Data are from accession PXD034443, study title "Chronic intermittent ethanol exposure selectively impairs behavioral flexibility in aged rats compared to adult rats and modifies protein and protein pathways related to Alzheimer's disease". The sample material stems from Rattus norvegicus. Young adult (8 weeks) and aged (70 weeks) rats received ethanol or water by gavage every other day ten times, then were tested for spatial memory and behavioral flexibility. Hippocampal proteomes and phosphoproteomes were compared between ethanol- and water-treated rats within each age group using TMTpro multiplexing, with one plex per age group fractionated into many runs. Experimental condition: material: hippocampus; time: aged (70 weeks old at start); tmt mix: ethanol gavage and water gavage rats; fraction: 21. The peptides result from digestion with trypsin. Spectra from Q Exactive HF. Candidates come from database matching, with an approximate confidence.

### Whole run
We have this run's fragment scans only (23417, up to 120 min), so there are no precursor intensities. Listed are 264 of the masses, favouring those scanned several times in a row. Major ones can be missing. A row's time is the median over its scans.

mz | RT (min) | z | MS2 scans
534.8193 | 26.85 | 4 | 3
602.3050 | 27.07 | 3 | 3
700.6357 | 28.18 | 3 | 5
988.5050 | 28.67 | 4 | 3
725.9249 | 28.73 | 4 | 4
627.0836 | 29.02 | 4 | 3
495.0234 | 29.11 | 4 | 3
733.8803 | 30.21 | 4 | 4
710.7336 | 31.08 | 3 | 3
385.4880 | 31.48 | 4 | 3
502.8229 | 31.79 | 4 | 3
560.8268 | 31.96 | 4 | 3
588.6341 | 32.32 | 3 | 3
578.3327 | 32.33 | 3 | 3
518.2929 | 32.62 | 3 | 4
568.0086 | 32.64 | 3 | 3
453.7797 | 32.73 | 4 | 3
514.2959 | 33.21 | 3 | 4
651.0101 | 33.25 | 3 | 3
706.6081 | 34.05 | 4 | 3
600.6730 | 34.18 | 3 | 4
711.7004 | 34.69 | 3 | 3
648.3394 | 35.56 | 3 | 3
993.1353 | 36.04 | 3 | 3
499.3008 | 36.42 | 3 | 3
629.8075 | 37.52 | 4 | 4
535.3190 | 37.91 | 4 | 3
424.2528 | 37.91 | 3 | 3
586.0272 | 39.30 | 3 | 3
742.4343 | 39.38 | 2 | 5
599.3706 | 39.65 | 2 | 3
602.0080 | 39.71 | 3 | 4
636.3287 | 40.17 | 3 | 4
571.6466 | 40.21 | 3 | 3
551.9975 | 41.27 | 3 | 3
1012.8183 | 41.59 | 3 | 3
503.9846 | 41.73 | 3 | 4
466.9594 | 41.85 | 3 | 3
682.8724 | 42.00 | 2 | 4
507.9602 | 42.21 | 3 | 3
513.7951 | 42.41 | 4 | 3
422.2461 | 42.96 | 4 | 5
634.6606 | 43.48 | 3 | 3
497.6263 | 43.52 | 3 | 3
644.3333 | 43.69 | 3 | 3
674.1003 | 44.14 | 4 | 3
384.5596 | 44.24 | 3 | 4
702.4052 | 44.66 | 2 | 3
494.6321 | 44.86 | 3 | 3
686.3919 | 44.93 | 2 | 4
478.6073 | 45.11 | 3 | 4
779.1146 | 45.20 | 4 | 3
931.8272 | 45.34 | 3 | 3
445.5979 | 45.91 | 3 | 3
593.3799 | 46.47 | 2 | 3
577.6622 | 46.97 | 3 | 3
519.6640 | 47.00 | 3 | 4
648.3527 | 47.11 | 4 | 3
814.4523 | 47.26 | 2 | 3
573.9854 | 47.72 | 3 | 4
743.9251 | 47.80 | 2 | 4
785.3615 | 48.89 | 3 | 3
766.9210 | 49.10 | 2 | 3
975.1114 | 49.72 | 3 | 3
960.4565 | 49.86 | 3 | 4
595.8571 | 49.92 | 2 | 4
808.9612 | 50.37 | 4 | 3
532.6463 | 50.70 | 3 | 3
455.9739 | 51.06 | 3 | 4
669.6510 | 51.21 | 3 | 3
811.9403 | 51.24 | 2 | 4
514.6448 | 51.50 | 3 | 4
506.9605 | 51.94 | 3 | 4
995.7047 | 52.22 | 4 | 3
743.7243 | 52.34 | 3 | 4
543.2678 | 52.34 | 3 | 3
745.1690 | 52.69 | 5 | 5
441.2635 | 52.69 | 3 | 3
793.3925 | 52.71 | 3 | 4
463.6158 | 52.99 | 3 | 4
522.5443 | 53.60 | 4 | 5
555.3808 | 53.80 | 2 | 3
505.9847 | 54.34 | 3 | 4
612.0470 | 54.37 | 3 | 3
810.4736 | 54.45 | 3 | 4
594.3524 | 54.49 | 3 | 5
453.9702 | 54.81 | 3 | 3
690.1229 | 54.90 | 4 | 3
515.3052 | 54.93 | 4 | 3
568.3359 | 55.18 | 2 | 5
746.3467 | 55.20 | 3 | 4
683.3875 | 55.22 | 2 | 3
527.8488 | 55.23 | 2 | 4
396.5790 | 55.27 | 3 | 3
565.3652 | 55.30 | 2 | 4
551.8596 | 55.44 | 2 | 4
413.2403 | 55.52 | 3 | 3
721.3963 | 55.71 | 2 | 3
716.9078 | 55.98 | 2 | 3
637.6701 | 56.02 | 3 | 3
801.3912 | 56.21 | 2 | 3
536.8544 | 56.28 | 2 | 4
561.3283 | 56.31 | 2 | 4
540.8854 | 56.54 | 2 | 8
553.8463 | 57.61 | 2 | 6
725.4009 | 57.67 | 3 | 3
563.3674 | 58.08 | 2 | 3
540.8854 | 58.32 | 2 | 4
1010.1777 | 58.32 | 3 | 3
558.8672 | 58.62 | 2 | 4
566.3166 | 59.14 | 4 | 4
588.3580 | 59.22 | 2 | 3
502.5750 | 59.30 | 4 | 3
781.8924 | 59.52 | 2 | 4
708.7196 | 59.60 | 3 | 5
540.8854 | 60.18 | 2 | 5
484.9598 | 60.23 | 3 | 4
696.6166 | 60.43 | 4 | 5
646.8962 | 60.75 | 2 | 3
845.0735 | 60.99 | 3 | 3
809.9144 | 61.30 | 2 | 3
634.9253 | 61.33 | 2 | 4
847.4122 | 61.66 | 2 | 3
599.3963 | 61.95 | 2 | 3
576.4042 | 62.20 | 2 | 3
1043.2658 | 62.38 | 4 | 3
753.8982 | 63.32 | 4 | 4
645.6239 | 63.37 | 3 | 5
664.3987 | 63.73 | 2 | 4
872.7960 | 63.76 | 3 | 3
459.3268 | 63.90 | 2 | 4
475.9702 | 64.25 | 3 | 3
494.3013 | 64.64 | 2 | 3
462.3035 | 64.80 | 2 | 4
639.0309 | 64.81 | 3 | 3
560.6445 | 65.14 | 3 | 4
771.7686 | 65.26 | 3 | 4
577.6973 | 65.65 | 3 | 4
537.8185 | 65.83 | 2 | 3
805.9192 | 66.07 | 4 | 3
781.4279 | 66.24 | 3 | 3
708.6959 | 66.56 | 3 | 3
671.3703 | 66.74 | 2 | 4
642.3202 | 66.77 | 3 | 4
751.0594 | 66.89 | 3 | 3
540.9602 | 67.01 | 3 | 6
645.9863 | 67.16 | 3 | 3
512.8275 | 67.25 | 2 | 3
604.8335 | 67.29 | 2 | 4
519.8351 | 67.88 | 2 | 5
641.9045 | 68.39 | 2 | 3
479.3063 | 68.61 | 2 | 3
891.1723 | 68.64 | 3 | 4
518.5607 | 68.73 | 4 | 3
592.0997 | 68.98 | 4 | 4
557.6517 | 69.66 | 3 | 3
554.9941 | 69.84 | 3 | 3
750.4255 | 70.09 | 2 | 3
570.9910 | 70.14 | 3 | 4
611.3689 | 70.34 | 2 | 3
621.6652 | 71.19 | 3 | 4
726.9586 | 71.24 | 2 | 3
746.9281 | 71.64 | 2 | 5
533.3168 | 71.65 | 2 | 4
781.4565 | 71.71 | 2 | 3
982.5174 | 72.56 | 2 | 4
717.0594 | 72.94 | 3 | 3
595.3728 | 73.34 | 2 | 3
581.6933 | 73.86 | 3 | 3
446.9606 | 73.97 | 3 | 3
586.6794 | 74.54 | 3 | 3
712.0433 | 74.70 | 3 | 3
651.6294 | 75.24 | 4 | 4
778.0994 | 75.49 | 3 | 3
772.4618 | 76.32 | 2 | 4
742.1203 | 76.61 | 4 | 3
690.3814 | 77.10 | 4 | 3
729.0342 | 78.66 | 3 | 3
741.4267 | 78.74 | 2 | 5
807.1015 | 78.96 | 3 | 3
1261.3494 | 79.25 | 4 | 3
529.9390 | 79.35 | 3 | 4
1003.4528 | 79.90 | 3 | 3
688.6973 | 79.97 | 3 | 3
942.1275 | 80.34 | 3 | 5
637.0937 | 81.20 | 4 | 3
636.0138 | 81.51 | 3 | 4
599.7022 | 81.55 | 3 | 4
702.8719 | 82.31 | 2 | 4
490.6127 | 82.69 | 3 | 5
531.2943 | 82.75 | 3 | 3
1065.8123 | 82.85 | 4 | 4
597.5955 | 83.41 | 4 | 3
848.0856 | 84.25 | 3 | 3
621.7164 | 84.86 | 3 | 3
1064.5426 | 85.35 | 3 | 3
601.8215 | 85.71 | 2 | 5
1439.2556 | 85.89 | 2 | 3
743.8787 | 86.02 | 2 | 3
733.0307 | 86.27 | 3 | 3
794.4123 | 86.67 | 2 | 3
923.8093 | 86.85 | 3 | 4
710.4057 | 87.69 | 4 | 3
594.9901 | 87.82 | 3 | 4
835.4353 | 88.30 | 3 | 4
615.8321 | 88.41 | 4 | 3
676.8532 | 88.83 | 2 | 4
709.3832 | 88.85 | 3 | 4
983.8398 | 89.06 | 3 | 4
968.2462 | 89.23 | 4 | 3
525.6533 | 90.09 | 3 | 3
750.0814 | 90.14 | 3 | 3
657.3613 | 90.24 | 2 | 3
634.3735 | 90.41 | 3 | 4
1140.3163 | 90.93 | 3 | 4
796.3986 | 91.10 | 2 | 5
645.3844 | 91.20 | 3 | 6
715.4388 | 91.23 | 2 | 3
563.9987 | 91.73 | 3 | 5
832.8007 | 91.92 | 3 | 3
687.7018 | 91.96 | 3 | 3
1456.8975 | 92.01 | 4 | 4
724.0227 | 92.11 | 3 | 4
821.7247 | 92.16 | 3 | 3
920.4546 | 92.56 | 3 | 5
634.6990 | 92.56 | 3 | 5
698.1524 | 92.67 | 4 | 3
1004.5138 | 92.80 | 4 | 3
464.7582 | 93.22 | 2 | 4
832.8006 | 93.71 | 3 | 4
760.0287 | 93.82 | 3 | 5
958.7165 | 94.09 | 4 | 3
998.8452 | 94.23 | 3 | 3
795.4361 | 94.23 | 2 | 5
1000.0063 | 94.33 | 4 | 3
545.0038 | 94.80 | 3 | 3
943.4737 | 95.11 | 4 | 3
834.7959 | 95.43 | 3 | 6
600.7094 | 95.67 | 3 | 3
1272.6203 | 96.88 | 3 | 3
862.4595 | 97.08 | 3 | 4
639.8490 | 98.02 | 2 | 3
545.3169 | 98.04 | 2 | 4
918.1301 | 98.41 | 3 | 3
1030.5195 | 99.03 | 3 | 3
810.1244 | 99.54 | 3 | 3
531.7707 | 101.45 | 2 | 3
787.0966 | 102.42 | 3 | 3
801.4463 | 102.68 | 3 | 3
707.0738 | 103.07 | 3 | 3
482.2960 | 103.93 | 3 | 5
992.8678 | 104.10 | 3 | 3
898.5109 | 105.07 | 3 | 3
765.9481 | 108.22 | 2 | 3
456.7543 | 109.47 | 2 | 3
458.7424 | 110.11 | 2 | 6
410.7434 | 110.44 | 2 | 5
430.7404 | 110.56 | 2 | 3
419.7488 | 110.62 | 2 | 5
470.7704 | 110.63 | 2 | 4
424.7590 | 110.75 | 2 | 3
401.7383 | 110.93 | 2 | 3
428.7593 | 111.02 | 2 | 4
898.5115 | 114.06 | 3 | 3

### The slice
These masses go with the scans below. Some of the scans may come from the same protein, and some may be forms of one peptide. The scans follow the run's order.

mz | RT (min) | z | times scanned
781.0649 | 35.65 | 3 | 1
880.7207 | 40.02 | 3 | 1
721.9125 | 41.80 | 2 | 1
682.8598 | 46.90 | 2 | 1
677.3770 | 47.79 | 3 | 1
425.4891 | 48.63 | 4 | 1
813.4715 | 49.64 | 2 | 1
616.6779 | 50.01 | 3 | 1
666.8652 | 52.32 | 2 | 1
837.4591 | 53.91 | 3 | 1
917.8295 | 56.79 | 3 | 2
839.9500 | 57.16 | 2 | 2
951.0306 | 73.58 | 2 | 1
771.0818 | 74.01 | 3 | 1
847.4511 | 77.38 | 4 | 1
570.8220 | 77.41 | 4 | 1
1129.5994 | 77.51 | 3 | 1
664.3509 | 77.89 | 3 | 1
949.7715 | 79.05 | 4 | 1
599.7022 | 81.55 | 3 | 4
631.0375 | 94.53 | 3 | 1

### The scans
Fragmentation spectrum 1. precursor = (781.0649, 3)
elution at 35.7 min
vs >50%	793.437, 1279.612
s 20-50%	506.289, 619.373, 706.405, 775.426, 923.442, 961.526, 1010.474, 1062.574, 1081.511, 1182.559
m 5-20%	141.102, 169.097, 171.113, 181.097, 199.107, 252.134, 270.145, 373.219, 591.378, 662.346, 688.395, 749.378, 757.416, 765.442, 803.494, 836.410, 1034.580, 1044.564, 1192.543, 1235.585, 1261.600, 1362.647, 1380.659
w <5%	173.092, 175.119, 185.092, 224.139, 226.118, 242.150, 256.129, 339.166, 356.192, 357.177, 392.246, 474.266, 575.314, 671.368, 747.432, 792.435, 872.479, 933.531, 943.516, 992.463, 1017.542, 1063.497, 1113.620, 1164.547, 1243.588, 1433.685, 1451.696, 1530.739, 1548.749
Proposed sequence: [TMTpro]-SNISSPATPTASSSSSTTPTR
ID confidence: 99%
Peak labels: y1 at 175.119, y3 at 373.219, y4 at 474.266, y5 at 575.314, y6 at 662.346, y7 at 749.378, y8 at 836.410, y9 at 923.442, y10 at 1010.474, y11 at 1081.511, y12 at 1182.559, y13 at 1279.612, y14 at 1380.659, y15 at 1451.696, y16 at 1548.749, b1 at 392.246, b2 at 506.289, b3 at 619.373, b4 at 706.405, b5 at 793.437, b7 at 961.526, b8 at 1062.574, y3-NH3 at 356.192, y10-H2O at 992.463, y11-H2O at 1063.497, y12-H2O at 1164.547, y13-H2O at 1261.600, y14-H2O at 1362.647, y15-H2O at 1433.685, y16-H2O at 1530.739, b4-H2O at 688.395, b5-H2O at 775.426, b6-H2O at 872.479, b7-H2O at 943.516, b8-H2O at 1044.564, a3 at 591.378, a5 at 765.442, a7 at 933.531, a8 at 1034.580, PA-CO internal at 141.102, PA internal at 169.097, TP-CO internal at 171.113, AT internal at 173.092, TP-H2O internal at 181.097, SP internal at 185.092, TP internal at 199.107, PAT-H2O internal at 252.134, SPA internal at 256.129, PAT internal at 270.145, SPAT internal at 357.177

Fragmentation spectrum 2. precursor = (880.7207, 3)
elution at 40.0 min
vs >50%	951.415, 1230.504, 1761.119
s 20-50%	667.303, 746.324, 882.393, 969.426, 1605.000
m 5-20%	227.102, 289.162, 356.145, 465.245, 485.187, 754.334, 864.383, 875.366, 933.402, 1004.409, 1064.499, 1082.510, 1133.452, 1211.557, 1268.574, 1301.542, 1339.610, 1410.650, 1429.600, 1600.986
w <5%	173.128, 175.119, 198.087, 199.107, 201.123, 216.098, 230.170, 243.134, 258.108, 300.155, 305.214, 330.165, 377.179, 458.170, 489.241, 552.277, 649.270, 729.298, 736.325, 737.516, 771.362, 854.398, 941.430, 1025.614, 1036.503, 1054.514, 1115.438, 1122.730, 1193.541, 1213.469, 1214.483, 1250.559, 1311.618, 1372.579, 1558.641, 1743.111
Proposed sequence: [TMTpro]-C[Carbamidomethyl]SDSQSLEGAAPEEEPC[Carbamidomethyl]AENR
ID confidence: 99%
Peak labels: y1 at 175.119, y2 at 289.162, y4 at 489.241, y5 at 649.270, y6 at 746.324, y7 at 875.366, y8 at 1004.409, y9 at 1133.452, y10 at 1230.504, y11 at 1301.542, y12 at 1372.579, y13 at 1429.600, y14 at 1558.641, b1 at 465.245, b2 at 552.277, b3 at 667.303, b4 at 754.334, b5 at 882.393, b6 at 969.426, b7 at 1082.510, b8 at 1211.557, b9 at 1268.574, b10 at 1339.610, b11 at 1410.650, y6-NH3 at 729.298, y9-H2O at 1115.438, y10-NH3 at 1213.469, b4-H2O at 736.325, b5-H2O at 864.383, b6-H2O at 951.415, b7-H2O at 1064.499, b8-H2O at 1193.541, b9-H2O at 1250.559, a5 at 854.398, a6 at 941.430, a7 at 1054.514, a10 at 1311.618, SL-CO internal at 173.128, SQ-H2O internal at 198.087, PE-CO internal at 199.107, SL internal at 201.123, SQ internal at 216.098, PE internal at 227.102, LE internal at 243.134, EGA internal at 258.108, LEG internal at 300.155, SLE internal at 330.165, PEE internal at 356.145, EPC[Carbamidomethyl]A internal at 458.170, PEEE internal at 485.187, whole tag at 305.214

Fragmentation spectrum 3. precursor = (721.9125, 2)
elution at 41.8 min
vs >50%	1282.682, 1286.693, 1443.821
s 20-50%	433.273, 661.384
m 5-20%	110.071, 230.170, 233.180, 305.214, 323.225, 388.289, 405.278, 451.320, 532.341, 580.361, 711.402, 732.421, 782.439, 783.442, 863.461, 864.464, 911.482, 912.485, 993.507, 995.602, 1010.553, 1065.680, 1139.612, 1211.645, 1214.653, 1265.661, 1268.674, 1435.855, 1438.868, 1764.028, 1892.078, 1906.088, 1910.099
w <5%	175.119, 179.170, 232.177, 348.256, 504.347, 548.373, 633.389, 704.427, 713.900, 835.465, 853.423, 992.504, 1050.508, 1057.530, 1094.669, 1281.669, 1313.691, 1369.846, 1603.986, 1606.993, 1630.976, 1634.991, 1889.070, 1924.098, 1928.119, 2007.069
Proposed sequence: [TMTpro]-QVEAMEK[TMTpro]
ID confidence: 99%
Peak labels: y1 at 451.320, y2 at 580.361, y3 at 711.402, y4 at 782.439, y5 at 911.482, y6 at 1010.553, b1 at 433.273, b2 at 532.341, b3 at 661.384, b4 at 732.421, b5 at 863.461, b6 at 992.504, a1 at 405.278, a2 at 504.347, a3 at 633.389, a4 at 704.427, a5 at 835.465, whole tag at 305.214

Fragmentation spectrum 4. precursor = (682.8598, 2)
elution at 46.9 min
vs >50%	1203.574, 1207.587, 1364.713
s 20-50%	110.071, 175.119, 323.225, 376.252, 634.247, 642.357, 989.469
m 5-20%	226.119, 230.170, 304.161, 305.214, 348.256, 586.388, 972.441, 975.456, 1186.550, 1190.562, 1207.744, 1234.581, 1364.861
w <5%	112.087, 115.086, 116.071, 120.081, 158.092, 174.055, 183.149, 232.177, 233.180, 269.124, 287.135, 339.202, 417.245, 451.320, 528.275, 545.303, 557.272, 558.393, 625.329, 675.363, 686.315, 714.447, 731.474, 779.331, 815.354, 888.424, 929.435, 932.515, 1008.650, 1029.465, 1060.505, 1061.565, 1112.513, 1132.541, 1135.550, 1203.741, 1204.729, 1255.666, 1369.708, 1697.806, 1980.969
Proposed sequence: [TMTpro]-APIQW[Dioxidation]EER
ID confidence: 90%
Peak labels: y1 at 175.119, y2 at 304.161, y5 at 779.331, y7 at 989.469, b1 at 376.252, b3 at 586.388, b4 at 714.447, b5 at 932.515, b6 at 1061.565, y1-NH3 at 158.092, y2-NH3 at 287.135, y4-NH3 at 634.247, y7-NH3 at 972.441, a1 at 348.256, a3 at 558.393, parent at 1364.713, PIQ internal at 339.202, PIQW[Dioxidation] internal at 557.272, PIQW[Dioxidation]E internal at 686.315, PIQW[Dioxidation]EE internal at 815.354, imm R-NH3 at 112.087, whole tag at 305.214

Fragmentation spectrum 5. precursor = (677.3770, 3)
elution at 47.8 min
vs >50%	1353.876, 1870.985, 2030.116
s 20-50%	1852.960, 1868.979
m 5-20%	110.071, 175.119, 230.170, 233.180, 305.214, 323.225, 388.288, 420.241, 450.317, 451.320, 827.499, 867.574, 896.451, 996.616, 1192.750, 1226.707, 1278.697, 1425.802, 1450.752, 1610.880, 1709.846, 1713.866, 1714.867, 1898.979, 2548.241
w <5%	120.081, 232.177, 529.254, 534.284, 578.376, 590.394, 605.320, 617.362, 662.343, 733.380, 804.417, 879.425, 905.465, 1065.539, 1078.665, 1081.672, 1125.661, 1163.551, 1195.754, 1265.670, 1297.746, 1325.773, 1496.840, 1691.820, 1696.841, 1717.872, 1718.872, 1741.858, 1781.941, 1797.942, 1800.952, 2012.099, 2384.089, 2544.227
Proposed sequence: [TMTpro]-DNAGAATEEFIK[TMTpro]R
ID confidence: 90%
Peak labels: y1 at 175.119, y4 at 867.574, y5 at 996.616, y6 at 1125.661, y7 at 1226.707, y8 at 1297.746, y10 at 1425.802, y11 at 1496.840, y12 at 1610.880, b1 at 420.241, b2 at 534.284, b3 at 605.320, b4 at 662.343, b5 at 733.380, b6 at 804.417, b7 at 905.465, b9 at 1163.551, y2-NH3 at 590.394, parent at 2030.116, imm F at 120.081, whole tag at 305.214

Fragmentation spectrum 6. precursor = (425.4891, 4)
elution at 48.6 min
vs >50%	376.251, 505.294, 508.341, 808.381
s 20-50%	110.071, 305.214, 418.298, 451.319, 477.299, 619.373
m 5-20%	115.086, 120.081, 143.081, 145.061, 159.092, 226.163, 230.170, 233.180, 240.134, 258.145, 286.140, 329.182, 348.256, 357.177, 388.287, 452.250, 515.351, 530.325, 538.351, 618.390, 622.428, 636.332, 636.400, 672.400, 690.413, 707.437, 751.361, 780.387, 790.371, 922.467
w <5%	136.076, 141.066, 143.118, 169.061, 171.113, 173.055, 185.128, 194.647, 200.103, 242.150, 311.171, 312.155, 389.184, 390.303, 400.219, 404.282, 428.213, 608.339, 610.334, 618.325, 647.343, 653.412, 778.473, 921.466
Proposed sequence: [TMTpro]-AEMN[Deamidated]GLAAQGK[TMTpro]
ID confidence: 99%
Peak labels: y1 at 451.319, y1^2 at 226.163, y2 at 508.341, y3 at 636.400, y4 at 707.437, y5 at 778.473, b1 at 376.251, b2 at 505.294, b3 at 636.332, b4 at 751.361, b5 at 808.381, b6 at 921.466, y3-H2O at 618.390, y3-NH3 at 619.373, y4-NH3 at 690.413, b3-H2O at 618.325, b5-H2O at 790.371, a1 at 348.256, a2 at 477.299, a3 at 608.339, a5 at 780.387, AA-CO internal at 115.086, AA internal at 143.081, GL-CO internal at 143.118, N[Deamidated]G-CO internal at 145.061, GL internal at 171.113, N[Deamidated]G internal at 173.055, LA internal at 185.128, AQ internal at 200.103, GLA internal at 242.150, N[Deamidated]GL internal at 286.140, N[Deamidated]GLA internal at 357.177, whole tag at 305.214

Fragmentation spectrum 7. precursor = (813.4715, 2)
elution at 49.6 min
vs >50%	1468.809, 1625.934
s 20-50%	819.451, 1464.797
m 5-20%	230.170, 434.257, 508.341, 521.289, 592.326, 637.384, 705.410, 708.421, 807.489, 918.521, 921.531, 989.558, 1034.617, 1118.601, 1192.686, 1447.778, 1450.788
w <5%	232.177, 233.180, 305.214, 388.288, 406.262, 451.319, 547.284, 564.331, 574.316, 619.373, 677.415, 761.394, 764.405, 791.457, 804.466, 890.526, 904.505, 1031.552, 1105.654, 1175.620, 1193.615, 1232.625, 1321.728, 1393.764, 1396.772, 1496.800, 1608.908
Proposed sequence: [TMTpro]-ESAINVAEGK[TMTpro]
ID confidence: 99%
Peak labels: y1 at 451.319, y2 at 508.341, y3 at 637.384, y4 at 708.421, y5 at 807.489, y6 at 921.531, y7 at 1034.617, y8 at 1105.654, y9 at 1192.686, b1 at 434.257, b2 at 521.289, b3 at 592.326, b4 at 705.410, b5 at 819.451, b6 at 918.521, b7 at 989.558, b8 at 1118.601, b9 at 1175.620, y3-H2O at 619.373, y6-NH3 at 904.505, b3-H2O at 574.316, a1 at 406.262, a3 at 564.331, a4 at 677.415, a5 at 791.457, a6 at 890.526, parent-H2O^2 at 804.466, parent at 1625.934, whole tag at 305.214

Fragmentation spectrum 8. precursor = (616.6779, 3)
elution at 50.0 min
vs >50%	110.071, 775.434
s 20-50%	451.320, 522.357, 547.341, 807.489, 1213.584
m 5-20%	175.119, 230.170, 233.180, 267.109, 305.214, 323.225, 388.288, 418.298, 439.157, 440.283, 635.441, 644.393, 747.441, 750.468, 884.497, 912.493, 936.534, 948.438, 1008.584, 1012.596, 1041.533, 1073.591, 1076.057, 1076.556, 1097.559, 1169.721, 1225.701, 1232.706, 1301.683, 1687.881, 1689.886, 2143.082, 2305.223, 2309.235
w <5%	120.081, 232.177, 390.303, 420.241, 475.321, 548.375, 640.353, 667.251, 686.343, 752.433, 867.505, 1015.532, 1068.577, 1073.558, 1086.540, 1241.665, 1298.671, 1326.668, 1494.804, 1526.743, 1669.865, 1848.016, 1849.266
Proposed sequence: [TMTpro]-LEPMHEGDLAK[TMTpro]
ID confidence: 99%
Peak labels: y1 at 451.320, y2 at 522.357, y3 at 635.441, y4 at 750.468, y5 at 807.489, y6 at 936.534, y7 at 1073.591, y9 at 1301.683, b1 at 418.298, b2 at 547.341, b3 at 644.393, b4 at 775.434, b5 at 912.493, b6 at 1041.533, b8 at 1213.584, b9 at 1326.668, a1 at 390.303, a4 at 747.441, a5 at 884.497, a9 at 1298.671, parent at 1848.016, HE internal at 267.109, HEGD internal at 439.157, PMHEGD internal at 667.251, imm H at 110.071, whole tag at 305.214

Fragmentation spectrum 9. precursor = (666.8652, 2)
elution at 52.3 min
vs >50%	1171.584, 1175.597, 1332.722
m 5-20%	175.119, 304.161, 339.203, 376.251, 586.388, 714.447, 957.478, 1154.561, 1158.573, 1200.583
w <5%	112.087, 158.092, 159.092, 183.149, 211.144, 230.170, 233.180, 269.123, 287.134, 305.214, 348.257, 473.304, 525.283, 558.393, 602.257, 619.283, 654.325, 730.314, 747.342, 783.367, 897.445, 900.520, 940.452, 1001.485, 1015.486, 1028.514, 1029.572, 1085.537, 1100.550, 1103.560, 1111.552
Compared with scan 4, this peptide measures about 31.99 Da lighter. Recurring here: scan 4's b1, b3, b4, y1 and y2. Moved by the same mass: scan 4's b5 to 900.520, b6 to 1029.572, y5 to 747.342, y7 to 957.478.
Proposed sequence: [TMTpro]-APIQWEER
ID confidence: 99%
Peak labels: y1 at 175.119, y2 at 304.161, y4 at 619.283, y5 at 747.342, y7 at 957.478, b1 at 376.251, b2 at 473.304, b3 at 586.388, b4 at 714.447, b5 at 900.520, b6 at 1029.572, y1-NH3 at 158.092, y2-NH3 at 287.134, y4-NH3 at 602.257, y5-NH3 at 730.314, y7-NH3 at 940.452, a1 at 348.257, a3 at 558.393, parent at 1332.722, PIQ internal at 339.203, PIQW internal at 525.283, PIQWE internal at 654.325, PIQWEE internal at 783.367, imm R-NH3 at 112.087, imm W at 159.092, whole tag at 305.214

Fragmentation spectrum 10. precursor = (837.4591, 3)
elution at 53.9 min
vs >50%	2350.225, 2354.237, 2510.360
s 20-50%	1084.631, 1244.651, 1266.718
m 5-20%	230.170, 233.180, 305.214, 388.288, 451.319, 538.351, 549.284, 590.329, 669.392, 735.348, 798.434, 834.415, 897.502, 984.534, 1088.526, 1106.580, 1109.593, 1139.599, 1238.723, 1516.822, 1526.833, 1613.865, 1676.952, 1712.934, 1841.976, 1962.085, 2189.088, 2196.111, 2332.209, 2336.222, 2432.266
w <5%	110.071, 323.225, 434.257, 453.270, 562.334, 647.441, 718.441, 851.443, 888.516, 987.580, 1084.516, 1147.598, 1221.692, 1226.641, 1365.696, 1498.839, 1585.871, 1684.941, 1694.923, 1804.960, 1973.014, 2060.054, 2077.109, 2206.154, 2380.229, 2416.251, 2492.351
Proposed sequence: [TMTpro]-EDGEVK[TMTpro]PYSVEMSK[TMTpro]
ID confidence: 99%
Peak labels: y1 at 451.319, y2 at 538.351, y3 at 669.392, y4 at 798.434, y5 at 897.502, y6 at 984.534, y7 at 1147.598, y8 at 1244.651, y9 at 1676.952, y10^2 at 888.516, y12 at 1962.085, y13 at 2077.109, b1 at 434.257, b2 at 549.284, b4 at 735.348, b5 at 834.415, b6 at 1266.718, b8 at 1526.833, b9 at 1613.865, b10 at 1712.934, b11 at 1841.976, b12 at 1973.014, b13 at 2060.054, y8-H2O at 1226.641, b10-H2O at 1694.923, a6 at 1238.723, a8 at 1498.839, a9 at 1585.871, a10 at 1684.941, parent at 2510.360, GEVK[TMTpro] internal at 718.441, whole tag at 305.214

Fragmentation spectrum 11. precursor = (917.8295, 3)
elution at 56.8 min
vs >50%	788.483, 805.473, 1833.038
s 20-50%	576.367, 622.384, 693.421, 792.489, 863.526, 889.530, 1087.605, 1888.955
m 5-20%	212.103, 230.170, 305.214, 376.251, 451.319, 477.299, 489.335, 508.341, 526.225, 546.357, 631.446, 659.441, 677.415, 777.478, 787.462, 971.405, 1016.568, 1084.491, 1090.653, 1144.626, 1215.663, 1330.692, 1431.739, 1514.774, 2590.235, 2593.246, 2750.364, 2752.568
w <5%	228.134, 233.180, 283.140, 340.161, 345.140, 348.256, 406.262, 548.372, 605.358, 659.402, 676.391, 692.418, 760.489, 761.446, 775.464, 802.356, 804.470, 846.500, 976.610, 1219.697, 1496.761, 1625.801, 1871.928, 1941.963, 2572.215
Proposed sequence: [TMTpro]-TAVTQPNAGADTTENLAVANGK[TMTpro]
ID confidence: 99%
Peak labels: y1 at 451.319, y2 at 508.341, y3 at 622.384, y4 at 693.421, y5 at 792.489, y6 at 863.526, y7 at 976.610, y8 at 1090.653, y9 at 1219.697, b1 at 406.262, b2 at 477.299, b3 at 576.367, b4 at 677.415, b5 at 805.473, b7 at 1016.568, b8 at 1087.605, b9 at 1144.626, b10 at 1215.663, b11 at 1330.692, b12 at 1431.739, b16 at 1888.955, y3-NH3 at 605.358, y4-NH3 at 676.391, y5-NH3 at 775.464, y6-NH3 at 846.500, b4-H2O at 659.402, b5-H2O at 787.462, b13-H2O at 1514.774, b16-NH3 at 1871.928, a3 at 548.372, a5 at 777.478, PN internal at 212.103, NL internal at 228.134, PNA internal at 283.140, QPN internal at 340.161, TEN internal at 345.140, PNAGAD internal at 526.225, whole tag at 305.214

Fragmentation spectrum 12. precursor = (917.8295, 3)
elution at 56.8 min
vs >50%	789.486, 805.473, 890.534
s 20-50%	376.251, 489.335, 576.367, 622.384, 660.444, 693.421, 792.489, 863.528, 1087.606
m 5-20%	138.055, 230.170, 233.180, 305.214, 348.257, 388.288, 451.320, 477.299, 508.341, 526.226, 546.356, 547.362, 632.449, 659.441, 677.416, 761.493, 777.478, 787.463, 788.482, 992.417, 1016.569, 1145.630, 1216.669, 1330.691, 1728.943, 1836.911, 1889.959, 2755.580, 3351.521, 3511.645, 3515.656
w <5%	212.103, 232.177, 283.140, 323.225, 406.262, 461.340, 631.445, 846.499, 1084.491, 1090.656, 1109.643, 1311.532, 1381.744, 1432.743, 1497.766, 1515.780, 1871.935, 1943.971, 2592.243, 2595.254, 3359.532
Same precursor as scan 11 and at about the same time. The peaks in common include scan 11's b11, y1, y2, y3, y4, y5, y6 and y8.
Proposed sequence: [TMTpro]-TAVTQPNAGADTTENLAVANGK[TMTpro]
ID confidence: 99%
Peak labels: y1 at 451.320, y2 at 508.341, y3 at 622.384, y4 at 693.421, y5 at 792.489, y6 at 863.528, y8 at 1090.656, b1 at 406.262, b2 at 477.299, b3 at 576.367, b4 at 677.416, b5 at 805.473, b7 at 1016.569, b8 at 1087.606, b11 at 1330.691, y6-NH3 at 846.499, b5-H2O at 787.463, b16-NH3 at 1871.935, a5 at 777.478, PNA internal at 283.140, PNAGAD internal at 526.226, whole tag at 305.214

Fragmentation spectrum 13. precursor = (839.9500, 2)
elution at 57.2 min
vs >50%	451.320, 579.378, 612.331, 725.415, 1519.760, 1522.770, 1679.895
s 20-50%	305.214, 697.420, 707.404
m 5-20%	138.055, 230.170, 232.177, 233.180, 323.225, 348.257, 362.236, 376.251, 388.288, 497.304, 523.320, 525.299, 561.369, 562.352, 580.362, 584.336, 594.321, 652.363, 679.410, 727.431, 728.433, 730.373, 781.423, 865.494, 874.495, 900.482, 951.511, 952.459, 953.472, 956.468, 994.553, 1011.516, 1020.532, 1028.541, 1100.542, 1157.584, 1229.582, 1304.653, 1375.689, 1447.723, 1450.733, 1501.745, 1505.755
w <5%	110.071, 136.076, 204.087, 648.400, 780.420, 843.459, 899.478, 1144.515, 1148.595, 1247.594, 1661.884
Proposed sequence: [TMTpro]-AFEQGDFEK[TMTpro]
ID confidence: 99%
Peak labels: y1 at 451.320, y2 at 580.362, y3 at 727.431, y5 at 899.478, b1 at 376.251, b2 at 523.320, b3 at 652.363, b4 at 780.420, y2-H2O at 562.352, a1 at 348.257, whole tag at 305.214

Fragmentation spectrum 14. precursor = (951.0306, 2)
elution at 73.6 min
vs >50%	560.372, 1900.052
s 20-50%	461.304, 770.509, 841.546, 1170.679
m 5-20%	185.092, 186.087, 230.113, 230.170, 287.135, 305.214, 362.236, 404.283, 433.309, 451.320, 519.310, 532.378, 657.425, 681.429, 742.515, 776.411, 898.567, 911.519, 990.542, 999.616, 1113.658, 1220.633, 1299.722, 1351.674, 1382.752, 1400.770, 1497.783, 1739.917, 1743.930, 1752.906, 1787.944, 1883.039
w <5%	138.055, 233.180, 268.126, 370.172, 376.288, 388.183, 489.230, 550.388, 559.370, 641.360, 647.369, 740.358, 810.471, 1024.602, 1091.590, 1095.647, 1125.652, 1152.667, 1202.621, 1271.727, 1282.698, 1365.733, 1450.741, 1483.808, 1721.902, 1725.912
Proposed sequence: [TMTpro]-VDQETLTEMVK[TMTpro]
ID confidence: 99%
Peak labels: y1 at 451.320, y2 at 550.388, y3 at 681.429, y4 at 810.471, y5 at 911.519, y6 at 1024.602, y7 at 1125.652, y9 at 1382.752, y10 at 1497.783, b1 at 404.283, b2 at 519.310, b3 at 647.369, b4 at 776.411, b6 at 990.542, b7 at 1091.590, b8 at 1220.633, b9 at 1351.674, b10 at 1450.741, y1-H2O at 433.309, y2-H2O at 532.378, y9-NH3 at 1365.733, b8-H2O at 1202.621, a1 at 376.288, whole tag at 305.214

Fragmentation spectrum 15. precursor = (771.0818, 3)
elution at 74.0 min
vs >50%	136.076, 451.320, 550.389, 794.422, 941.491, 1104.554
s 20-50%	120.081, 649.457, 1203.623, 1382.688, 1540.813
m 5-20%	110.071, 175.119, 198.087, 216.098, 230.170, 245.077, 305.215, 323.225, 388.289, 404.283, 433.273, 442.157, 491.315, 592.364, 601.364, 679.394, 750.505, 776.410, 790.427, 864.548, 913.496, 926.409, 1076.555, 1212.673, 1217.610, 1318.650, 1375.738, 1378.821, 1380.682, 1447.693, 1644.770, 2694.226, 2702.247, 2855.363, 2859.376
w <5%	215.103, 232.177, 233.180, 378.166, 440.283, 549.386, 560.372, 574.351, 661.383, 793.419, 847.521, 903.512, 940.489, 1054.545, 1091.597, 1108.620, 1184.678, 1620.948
Proposed sequence: [TMTpro]-VSTSDFYVDENTVVK[TMTpro]
ID confidence: 99%
Peak labels: y1 at 451.320, y2 at 550.389, y3 at 649.457, y4 at 750.505, y5 at 864.548, y7 at 1108.620, b1 at 404.283, b2 at 491.315, b3 at 592.364, b4 at 679.394, b5 at 794.422, b6 at 941.491, b7 at 1104.554, b8 at 1203.623, b9 at 1318.650, b10 at 1447.693, y5-NH3 at 847.521, y7-NH3 at 1091.597, b3-H2O at 574.351, b4-H2O at 661.383, b5-H2O at 776.410, b12-H2O at 1644.770, a6 at 913.496, a7 at 1076.555, NT-H2O internal at 198.087, VD internal at 215.103, NT internal at 216.098, DE internal at 245.077, YVD internal at 378.166, imm F at 120.081, imm Y at 136.076, whole tag at 305.215

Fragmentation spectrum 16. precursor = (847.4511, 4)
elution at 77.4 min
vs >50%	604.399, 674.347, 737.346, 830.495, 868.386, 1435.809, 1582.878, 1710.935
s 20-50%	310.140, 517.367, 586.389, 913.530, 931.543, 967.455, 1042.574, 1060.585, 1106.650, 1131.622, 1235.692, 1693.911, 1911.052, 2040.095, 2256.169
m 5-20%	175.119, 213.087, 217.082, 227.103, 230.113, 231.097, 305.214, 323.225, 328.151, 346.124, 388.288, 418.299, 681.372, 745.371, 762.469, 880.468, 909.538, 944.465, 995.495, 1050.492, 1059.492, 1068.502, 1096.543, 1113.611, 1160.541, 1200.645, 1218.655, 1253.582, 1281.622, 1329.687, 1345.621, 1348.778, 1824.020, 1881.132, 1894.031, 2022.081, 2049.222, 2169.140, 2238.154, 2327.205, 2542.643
Proposed sequence: [TMTpro]-LVSPETEASEESLQFSLEK[TMTpro]PTTAER
ID confidence: 99%
Peak labels: y1 at 175.119, y6 at 674.347, y7 at 1106.650, y8 at 1235.692, y9 at 1348.778, y10 at 1435.809, y11 at 1582.878, y12 at 1710.935, y13 at 1824.020, y14 at 1911.052, y15 at 2040.095, y16 at 2169.140, y17 at 2256.169, y18 at 2327.205, b1 at 418.299, b2 at 517.367, b3 at 604.399, b5 at 830.495, b6 at 931.543, b7 at 1060.585, b8 at 1131.622, b9 at 1218.655, y4-NH3^2 at 230.113, y12-NH3 at 1693.911, y14-NH3 at 1894.031, y15-H2O at 2022.081, y17-H2O at 2238.154, b3-H2O at 586.389, b6-H2O at 913.530, b7-H2O at 1042.574, b8-H2O at 1113.611, b9-H2O at 1200.645, b10-H2O at 1329.687, ET-H2O internal at 213.087, SE internal at 217.082, PE internal at 227.103, ET internal at 231.097, PET-H2O internal at 310.140, PET internal at 328.151, SEE internal at 346.124, SLEK[TMTpro] internal at 762.469, whole tag at 305.214
Further peaks fit a co-eluting peptide: [TMTpro]-DMGEMVTQGQTDAQYM[Oxidation]FLR (3+), giving b4 at 737.346, y5 at 745.371, b5 at 868.386, y7 at 944.465, b6 at 967.455, y8 at 1059.492, b7 at 1068.502, y9 at 1160.541, b9 at 1253.582, y11 at 1345.621

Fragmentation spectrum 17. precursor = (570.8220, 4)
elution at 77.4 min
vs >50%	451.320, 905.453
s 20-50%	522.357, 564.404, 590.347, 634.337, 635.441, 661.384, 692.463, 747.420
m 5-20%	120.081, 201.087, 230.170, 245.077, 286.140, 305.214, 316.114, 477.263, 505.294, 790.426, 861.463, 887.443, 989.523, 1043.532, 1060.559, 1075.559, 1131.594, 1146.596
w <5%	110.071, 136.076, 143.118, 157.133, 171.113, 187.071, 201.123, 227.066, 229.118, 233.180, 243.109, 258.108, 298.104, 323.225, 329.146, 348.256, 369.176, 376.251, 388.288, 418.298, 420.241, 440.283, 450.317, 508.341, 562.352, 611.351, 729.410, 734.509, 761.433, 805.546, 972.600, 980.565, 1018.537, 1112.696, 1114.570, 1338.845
Proposed sequence: [TMTpro]-AEQ[Deamidated]INQAAGEASAVLAK[TMTpro]
ID confidence: 99%
Peak labels: y1 at 451.320, y2 at 522.357, y3 at 635.441, y4 at 734.509, y5 at 805.546, b1 at 376.251, b2 at 505.294, b3 at 634.337, b4 at 747.420, b5 at 861.463, b6 at 989.523, b7 at 1060.559, b8 at 1131.594, b4-H2O at 729.410, b7-NH3 at 1043.532, b8-NH3 at 1114.570, a1 at 348.256, AGE internal at 258.108, AAGE internal at 329.146, whole tag at 305.214

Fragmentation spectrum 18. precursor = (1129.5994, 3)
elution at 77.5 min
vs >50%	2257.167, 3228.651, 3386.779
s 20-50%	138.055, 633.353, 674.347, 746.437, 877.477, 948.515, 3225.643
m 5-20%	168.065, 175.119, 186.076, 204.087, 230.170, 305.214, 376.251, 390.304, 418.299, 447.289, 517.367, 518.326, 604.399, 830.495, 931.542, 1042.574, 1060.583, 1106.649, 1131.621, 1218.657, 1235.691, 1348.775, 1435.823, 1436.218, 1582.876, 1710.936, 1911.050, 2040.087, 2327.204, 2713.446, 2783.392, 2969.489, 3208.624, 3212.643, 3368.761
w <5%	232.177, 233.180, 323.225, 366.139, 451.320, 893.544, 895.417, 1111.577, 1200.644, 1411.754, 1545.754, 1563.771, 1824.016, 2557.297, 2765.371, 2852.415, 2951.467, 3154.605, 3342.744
Same neutral mass as scan 16, at another charge and at about the same time. The peaks in common include scan 16's y8, y9, y11, y12, y13, y14, y15 and y18.
Proposed sequence: [TMTpro]-LVSPETEASEESLQFSLEK[TMTpro]PTTAER
ID confidence: 99%
Peak labels: y1 at 175.119, y6 at 674.347, y7 at 1106.649, y8 at 1235.691, y9 at 1348.775, y11 at 1582.876, y12 at 1710.936, y13 at 1824.016, y14 at 1911.050, y15 at 2040.087, y18 at 2327.204, y20 at 2557.297, y22 at 2783.392, y24 at 2969.489, b1 at 418.299, b2 at 517.367, b3 at 604.399, b5 at 830.495, b6 at 931.542, b7 at 1060.583, b8 at 1131.621, b9 at 1218.657, b12 at 1563.771, b19 at 2713.446, y22-H2O at 2765.371, y23-H2O at 2852.415, y24-H2O at 2951.467, b7-H2O at 1042.574, b9-H2O at 1200.644, b12-H2O at 1545.754, a1 at 390.304, parent at 3386.779, whole tag at 305.214

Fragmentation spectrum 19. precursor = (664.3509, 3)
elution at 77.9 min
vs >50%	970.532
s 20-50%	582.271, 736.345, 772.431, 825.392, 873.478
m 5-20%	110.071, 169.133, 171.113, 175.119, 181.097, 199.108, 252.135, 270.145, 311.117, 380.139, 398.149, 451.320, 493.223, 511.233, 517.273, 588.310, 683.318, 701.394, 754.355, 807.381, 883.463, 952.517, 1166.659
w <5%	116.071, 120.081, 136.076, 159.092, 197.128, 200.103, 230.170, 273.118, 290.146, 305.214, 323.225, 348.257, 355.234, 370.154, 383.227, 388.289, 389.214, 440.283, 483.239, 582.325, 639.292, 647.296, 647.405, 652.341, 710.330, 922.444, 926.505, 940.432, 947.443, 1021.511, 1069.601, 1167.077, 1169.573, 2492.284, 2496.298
Proposed sequence: [Acetyl]-MHSLATAAPVPTALAQVDR
ID confidence: 99%
Peak labels: y1 at 175.119, y2 at 290.146, y3 at 389.214, y4 at 517.273, y5 at 588.310, y6 at 701.394, y7 at 772.431, y8 at 873.478, y9 at 970.532, y10 at 1069.601, y11 at 1166.659, b2 at 311.117, b3 at 398.149, b4 at 511.233, b5 at 582.271, b6 at 683.318, b7 at 754.355, b8 at 825.392, b9 at 922.444, b10 at 1021.511, y2-NH3 at 273.118, y9-H2O at 952.517, b3-H2O at 380.139, b4-H2O at 493.223, b7-H2O at 736.345, b8-H2O at 807.381, a3 at 370.154, a4 at 483.239, PV-CO internal at 169.133, PT-CO internal at 171.113, PT-H2O internal at 181.097, PV internal at 197.128, PT internal at 199.108, AQ internal at 200.103, PTA-H2O internal at 252.135, PTA internal at 270.145, PTAL internal at 383.227, PTALAQ internal at 582.325, imm H at 110.071

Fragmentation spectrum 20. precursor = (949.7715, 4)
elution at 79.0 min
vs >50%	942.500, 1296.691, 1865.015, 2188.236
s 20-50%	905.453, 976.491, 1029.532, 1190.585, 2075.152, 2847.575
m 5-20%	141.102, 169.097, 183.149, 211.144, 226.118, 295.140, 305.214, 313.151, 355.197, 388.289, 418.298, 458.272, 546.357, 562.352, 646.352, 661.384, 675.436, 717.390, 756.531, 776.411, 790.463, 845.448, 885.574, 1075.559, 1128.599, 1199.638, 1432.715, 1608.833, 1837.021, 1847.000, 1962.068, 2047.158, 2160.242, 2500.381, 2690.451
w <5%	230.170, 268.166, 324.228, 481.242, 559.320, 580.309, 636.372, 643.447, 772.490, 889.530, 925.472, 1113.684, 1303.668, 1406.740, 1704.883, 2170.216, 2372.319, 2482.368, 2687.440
Proposed sequence: [TMTpro]-LQDDEAVDIEK[TMTpro]PLLPSQPAVSPQASTPVSR
ID confidence: 99%
Peak labels: y4 at 458.272, y5 at 559.320, y6 at 646.352, y7 at 717.390, y8 at 845.448, y9 at 942.500, y10 at 1029.532, y11 at 1128.599, y12 at 1199.638, y13 at 1296.691, y16 at 1608.833, b1 at 418.298, b2 at 546.357, b3 at 661.384, b4 at 776.411, b5 at 905.453, b6 at 976.491, b7 at 1075.559, b8 at 1190.585, b9 at 1303.668, b10 at 1432.715, b11 at 1865.015, b12 at 1962.068, b13 at 2075.152, b14 at 2188.236, b16 at 2372.319, b17 at 2500.381, y9-NH3 at 925.472, y14-H2O at 1406.740, y17-NH3 at 1704.883, b11-H2O at 1847.000, b14-H2O at 2170.216, b17-H2O at 2482.368, a11 at 1837.021, a13 at 2047.158, a14 at 2160.242, PA-CO internal at 141.102, PA internal at 169.097, PL-CO internal at 183.149, PL internal at 211.144, QP internal at 226.118, PAV internal at 268.166, PSQ-H2O internal at 295.140, PSQ internal at 313.151, PLL internal at 324.228, PAVS internal at 355.197, PSQPA internal at 481.242, EK[TMTpro] internal at 562.352, PSQPAV internal at 580.309, PLLPSQ internal at 636.372, K[TMTpro]PL internal at 643.447, IEK[TMTpro] internal at 675.436, K[TMTpro]PLL internal at 756.531, IEK[TMTpro]P internal at 772.490, DIEK[TMTpro] internal at 790.463, whole tag at 305.214

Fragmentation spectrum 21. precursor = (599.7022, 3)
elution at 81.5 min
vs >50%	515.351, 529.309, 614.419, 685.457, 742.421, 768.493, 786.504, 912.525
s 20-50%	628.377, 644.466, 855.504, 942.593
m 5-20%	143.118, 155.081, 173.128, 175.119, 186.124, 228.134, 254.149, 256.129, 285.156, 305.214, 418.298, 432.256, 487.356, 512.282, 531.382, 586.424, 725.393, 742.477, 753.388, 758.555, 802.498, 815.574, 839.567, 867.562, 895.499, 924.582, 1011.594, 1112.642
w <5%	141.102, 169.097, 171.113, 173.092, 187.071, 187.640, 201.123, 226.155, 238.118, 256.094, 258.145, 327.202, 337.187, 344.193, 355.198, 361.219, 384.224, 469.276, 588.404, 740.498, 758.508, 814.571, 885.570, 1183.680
Proposed sequence: unidentified

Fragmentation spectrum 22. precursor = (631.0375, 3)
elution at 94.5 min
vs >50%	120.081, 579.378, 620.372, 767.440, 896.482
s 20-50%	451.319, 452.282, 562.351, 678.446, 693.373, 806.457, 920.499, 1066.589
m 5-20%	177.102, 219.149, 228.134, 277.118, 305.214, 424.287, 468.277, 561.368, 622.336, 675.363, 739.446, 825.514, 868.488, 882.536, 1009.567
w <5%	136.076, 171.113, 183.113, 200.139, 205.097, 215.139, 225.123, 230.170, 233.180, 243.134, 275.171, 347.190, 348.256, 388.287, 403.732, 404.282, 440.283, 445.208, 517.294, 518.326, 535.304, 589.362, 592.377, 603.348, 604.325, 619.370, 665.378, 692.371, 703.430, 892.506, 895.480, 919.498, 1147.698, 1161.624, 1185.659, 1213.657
Proposed sequence: [TMTpro]-FPAFELGFVQK[TMTpro]
ID confidence: 99%
Peak labels: y1 at 451.319, y2 at 579.378, y3 at 678.446, y4 at 825.514, y5 at 882.536, b1 at 452.282, b3 at 620.372, b4 at 767.440, b5 at 896.482, b6 at 1009.567, b7 at 1066.589, b8 at 1213.657, y2-H2O at 561.368, y2-NH3 at 562.351, a1 at 424.287, a3 at 592.377, a4 at 739.446, a5 at 868.488, a8 at 1185.659, LG internal at 171.113, GF-CO internal at 177.102, VQ-CO internal at 200.139, GF internal at 205.097, EL-CO internal at 215.139, EL-H2O internal at 225.123, VQ internal at 228.134, EL internal at 243.134, FE internal at 277.118, PAFE internal at 445.208, imm F at 120.081, whole tag at 305.214

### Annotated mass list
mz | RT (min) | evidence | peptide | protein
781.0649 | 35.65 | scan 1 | [TMTpro]-SNISSPATPTASSSSSTTPTR | Tp53bp1
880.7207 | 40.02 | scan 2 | [TMTpro]-C[Carbamidomethyl]SDSQSLEGAAPEEEPC[Carbamidomethyl]AENR | Tp53bp1
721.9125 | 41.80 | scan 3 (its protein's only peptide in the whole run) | [TMTpro]-QVEAMEK[TMTpro] | Pik3ca (rests on one peptide)
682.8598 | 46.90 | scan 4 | [TMTpro]-APIQW[Dioxidation]EER | Idh3a
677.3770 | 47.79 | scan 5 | [TMTpro]-DNAGAATEEFIK[TMTpro]R | Aldoc
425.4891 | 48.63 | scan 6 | [TMTpro]-AEMN[Deamidated]GLAAQGK[TMTpro] | Aldoc
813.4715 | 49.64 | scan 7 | [TMTpro]-ESAINVAEGK[TMTpro] | Stoml2
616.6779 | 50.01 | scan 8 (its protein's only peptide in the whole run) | [TMTpro]-LEPMHEGDLAK[TMTpro] | Necab3 (rests on one peptide)
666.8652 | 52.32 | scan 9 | [TMTpro]-APIQWEER | Idh3a
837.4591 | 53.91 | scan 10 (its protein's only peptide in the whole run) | [TMTpro]-EDGEVK[TMTpro]PYSVEMSK[TMTpro] | Commd8 (rests on one peptide)
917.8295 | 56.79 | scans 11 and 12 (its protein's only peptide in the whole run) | [TMTpro]-TAVTQPNAGADTTENLAVANGK[TMTpro] | Usp10 (rests on one peptide)
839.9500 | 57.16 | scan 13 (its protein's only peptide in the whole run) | [TMTpro]-AFEQGDFEK[TMTpro] | Hscb (rests on one peptide)
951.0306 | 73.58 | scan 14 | [TMTpro]-VDQETLTEMVK[TMTpro] | Lancl2
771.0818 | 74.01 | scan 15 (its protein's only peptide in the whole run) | [TMTpro]-VSTSDFYVDENTVVK[TMTpro] | Serpina4 (rests on one peptide)
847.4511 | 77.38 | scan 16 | [TMTpro]-LVSPETEASEESLQFSLEK[TMTpro]PTTAER | Tp53bp1
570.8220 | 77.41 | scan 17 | [TMTpro]-AEQ[Deamidated]INQAAGEASAVLAK[TMTpro] | Stoml2
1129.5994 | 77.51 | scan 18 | [TMTpro]-LVSPETEASEESLQFSLEK[TMTpro]PTTAER | Tp53bp1
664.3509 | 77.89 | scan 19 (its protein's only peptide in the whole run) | [Acetyl]-MHSLATAAPVPTALAQVDR | Cnot9 (rests on one peptide)
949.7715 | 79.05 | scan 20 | [TMTpro]-LQDDEAVDIEK[TMTpro]PLLPSQPAVSPQASTPVSR | Tp53bp1
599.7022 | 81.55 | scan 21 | unknown | -
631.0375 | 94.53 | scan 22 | [TMTpro]-FPAFELGFVQK[TMTpro] | Lancl2

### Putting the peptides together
- Scans 1, 2, 16, 18 and 20: 4 peptides of TP53-binding protein 1 (Tp53bp1, F1M842). These scans cover residues 411-440, 782-802, 990-1014 and 1631-1651 of its 1972 residues.
- Scans 5 and 6: 2 peptides of Fructose-bisphosphate aldolase C (Aldoc, P09117). These scans cover residues 319-342 of its 363 residues.
- Scans 7 and 17: 2 peptides of Stomatin-like protein 2, mitochondrial (Stoml2, Q4FZT0). These scans cover residues 212-221 and 234-250 of its 353 residues.
- Scans 14 and 22: 2 peptides of LanC like glutathione S-transferase 2 (Lancl2, A0ABK0LJ32). These scans cover residues 344-354 and 503-513 of its 514 residues.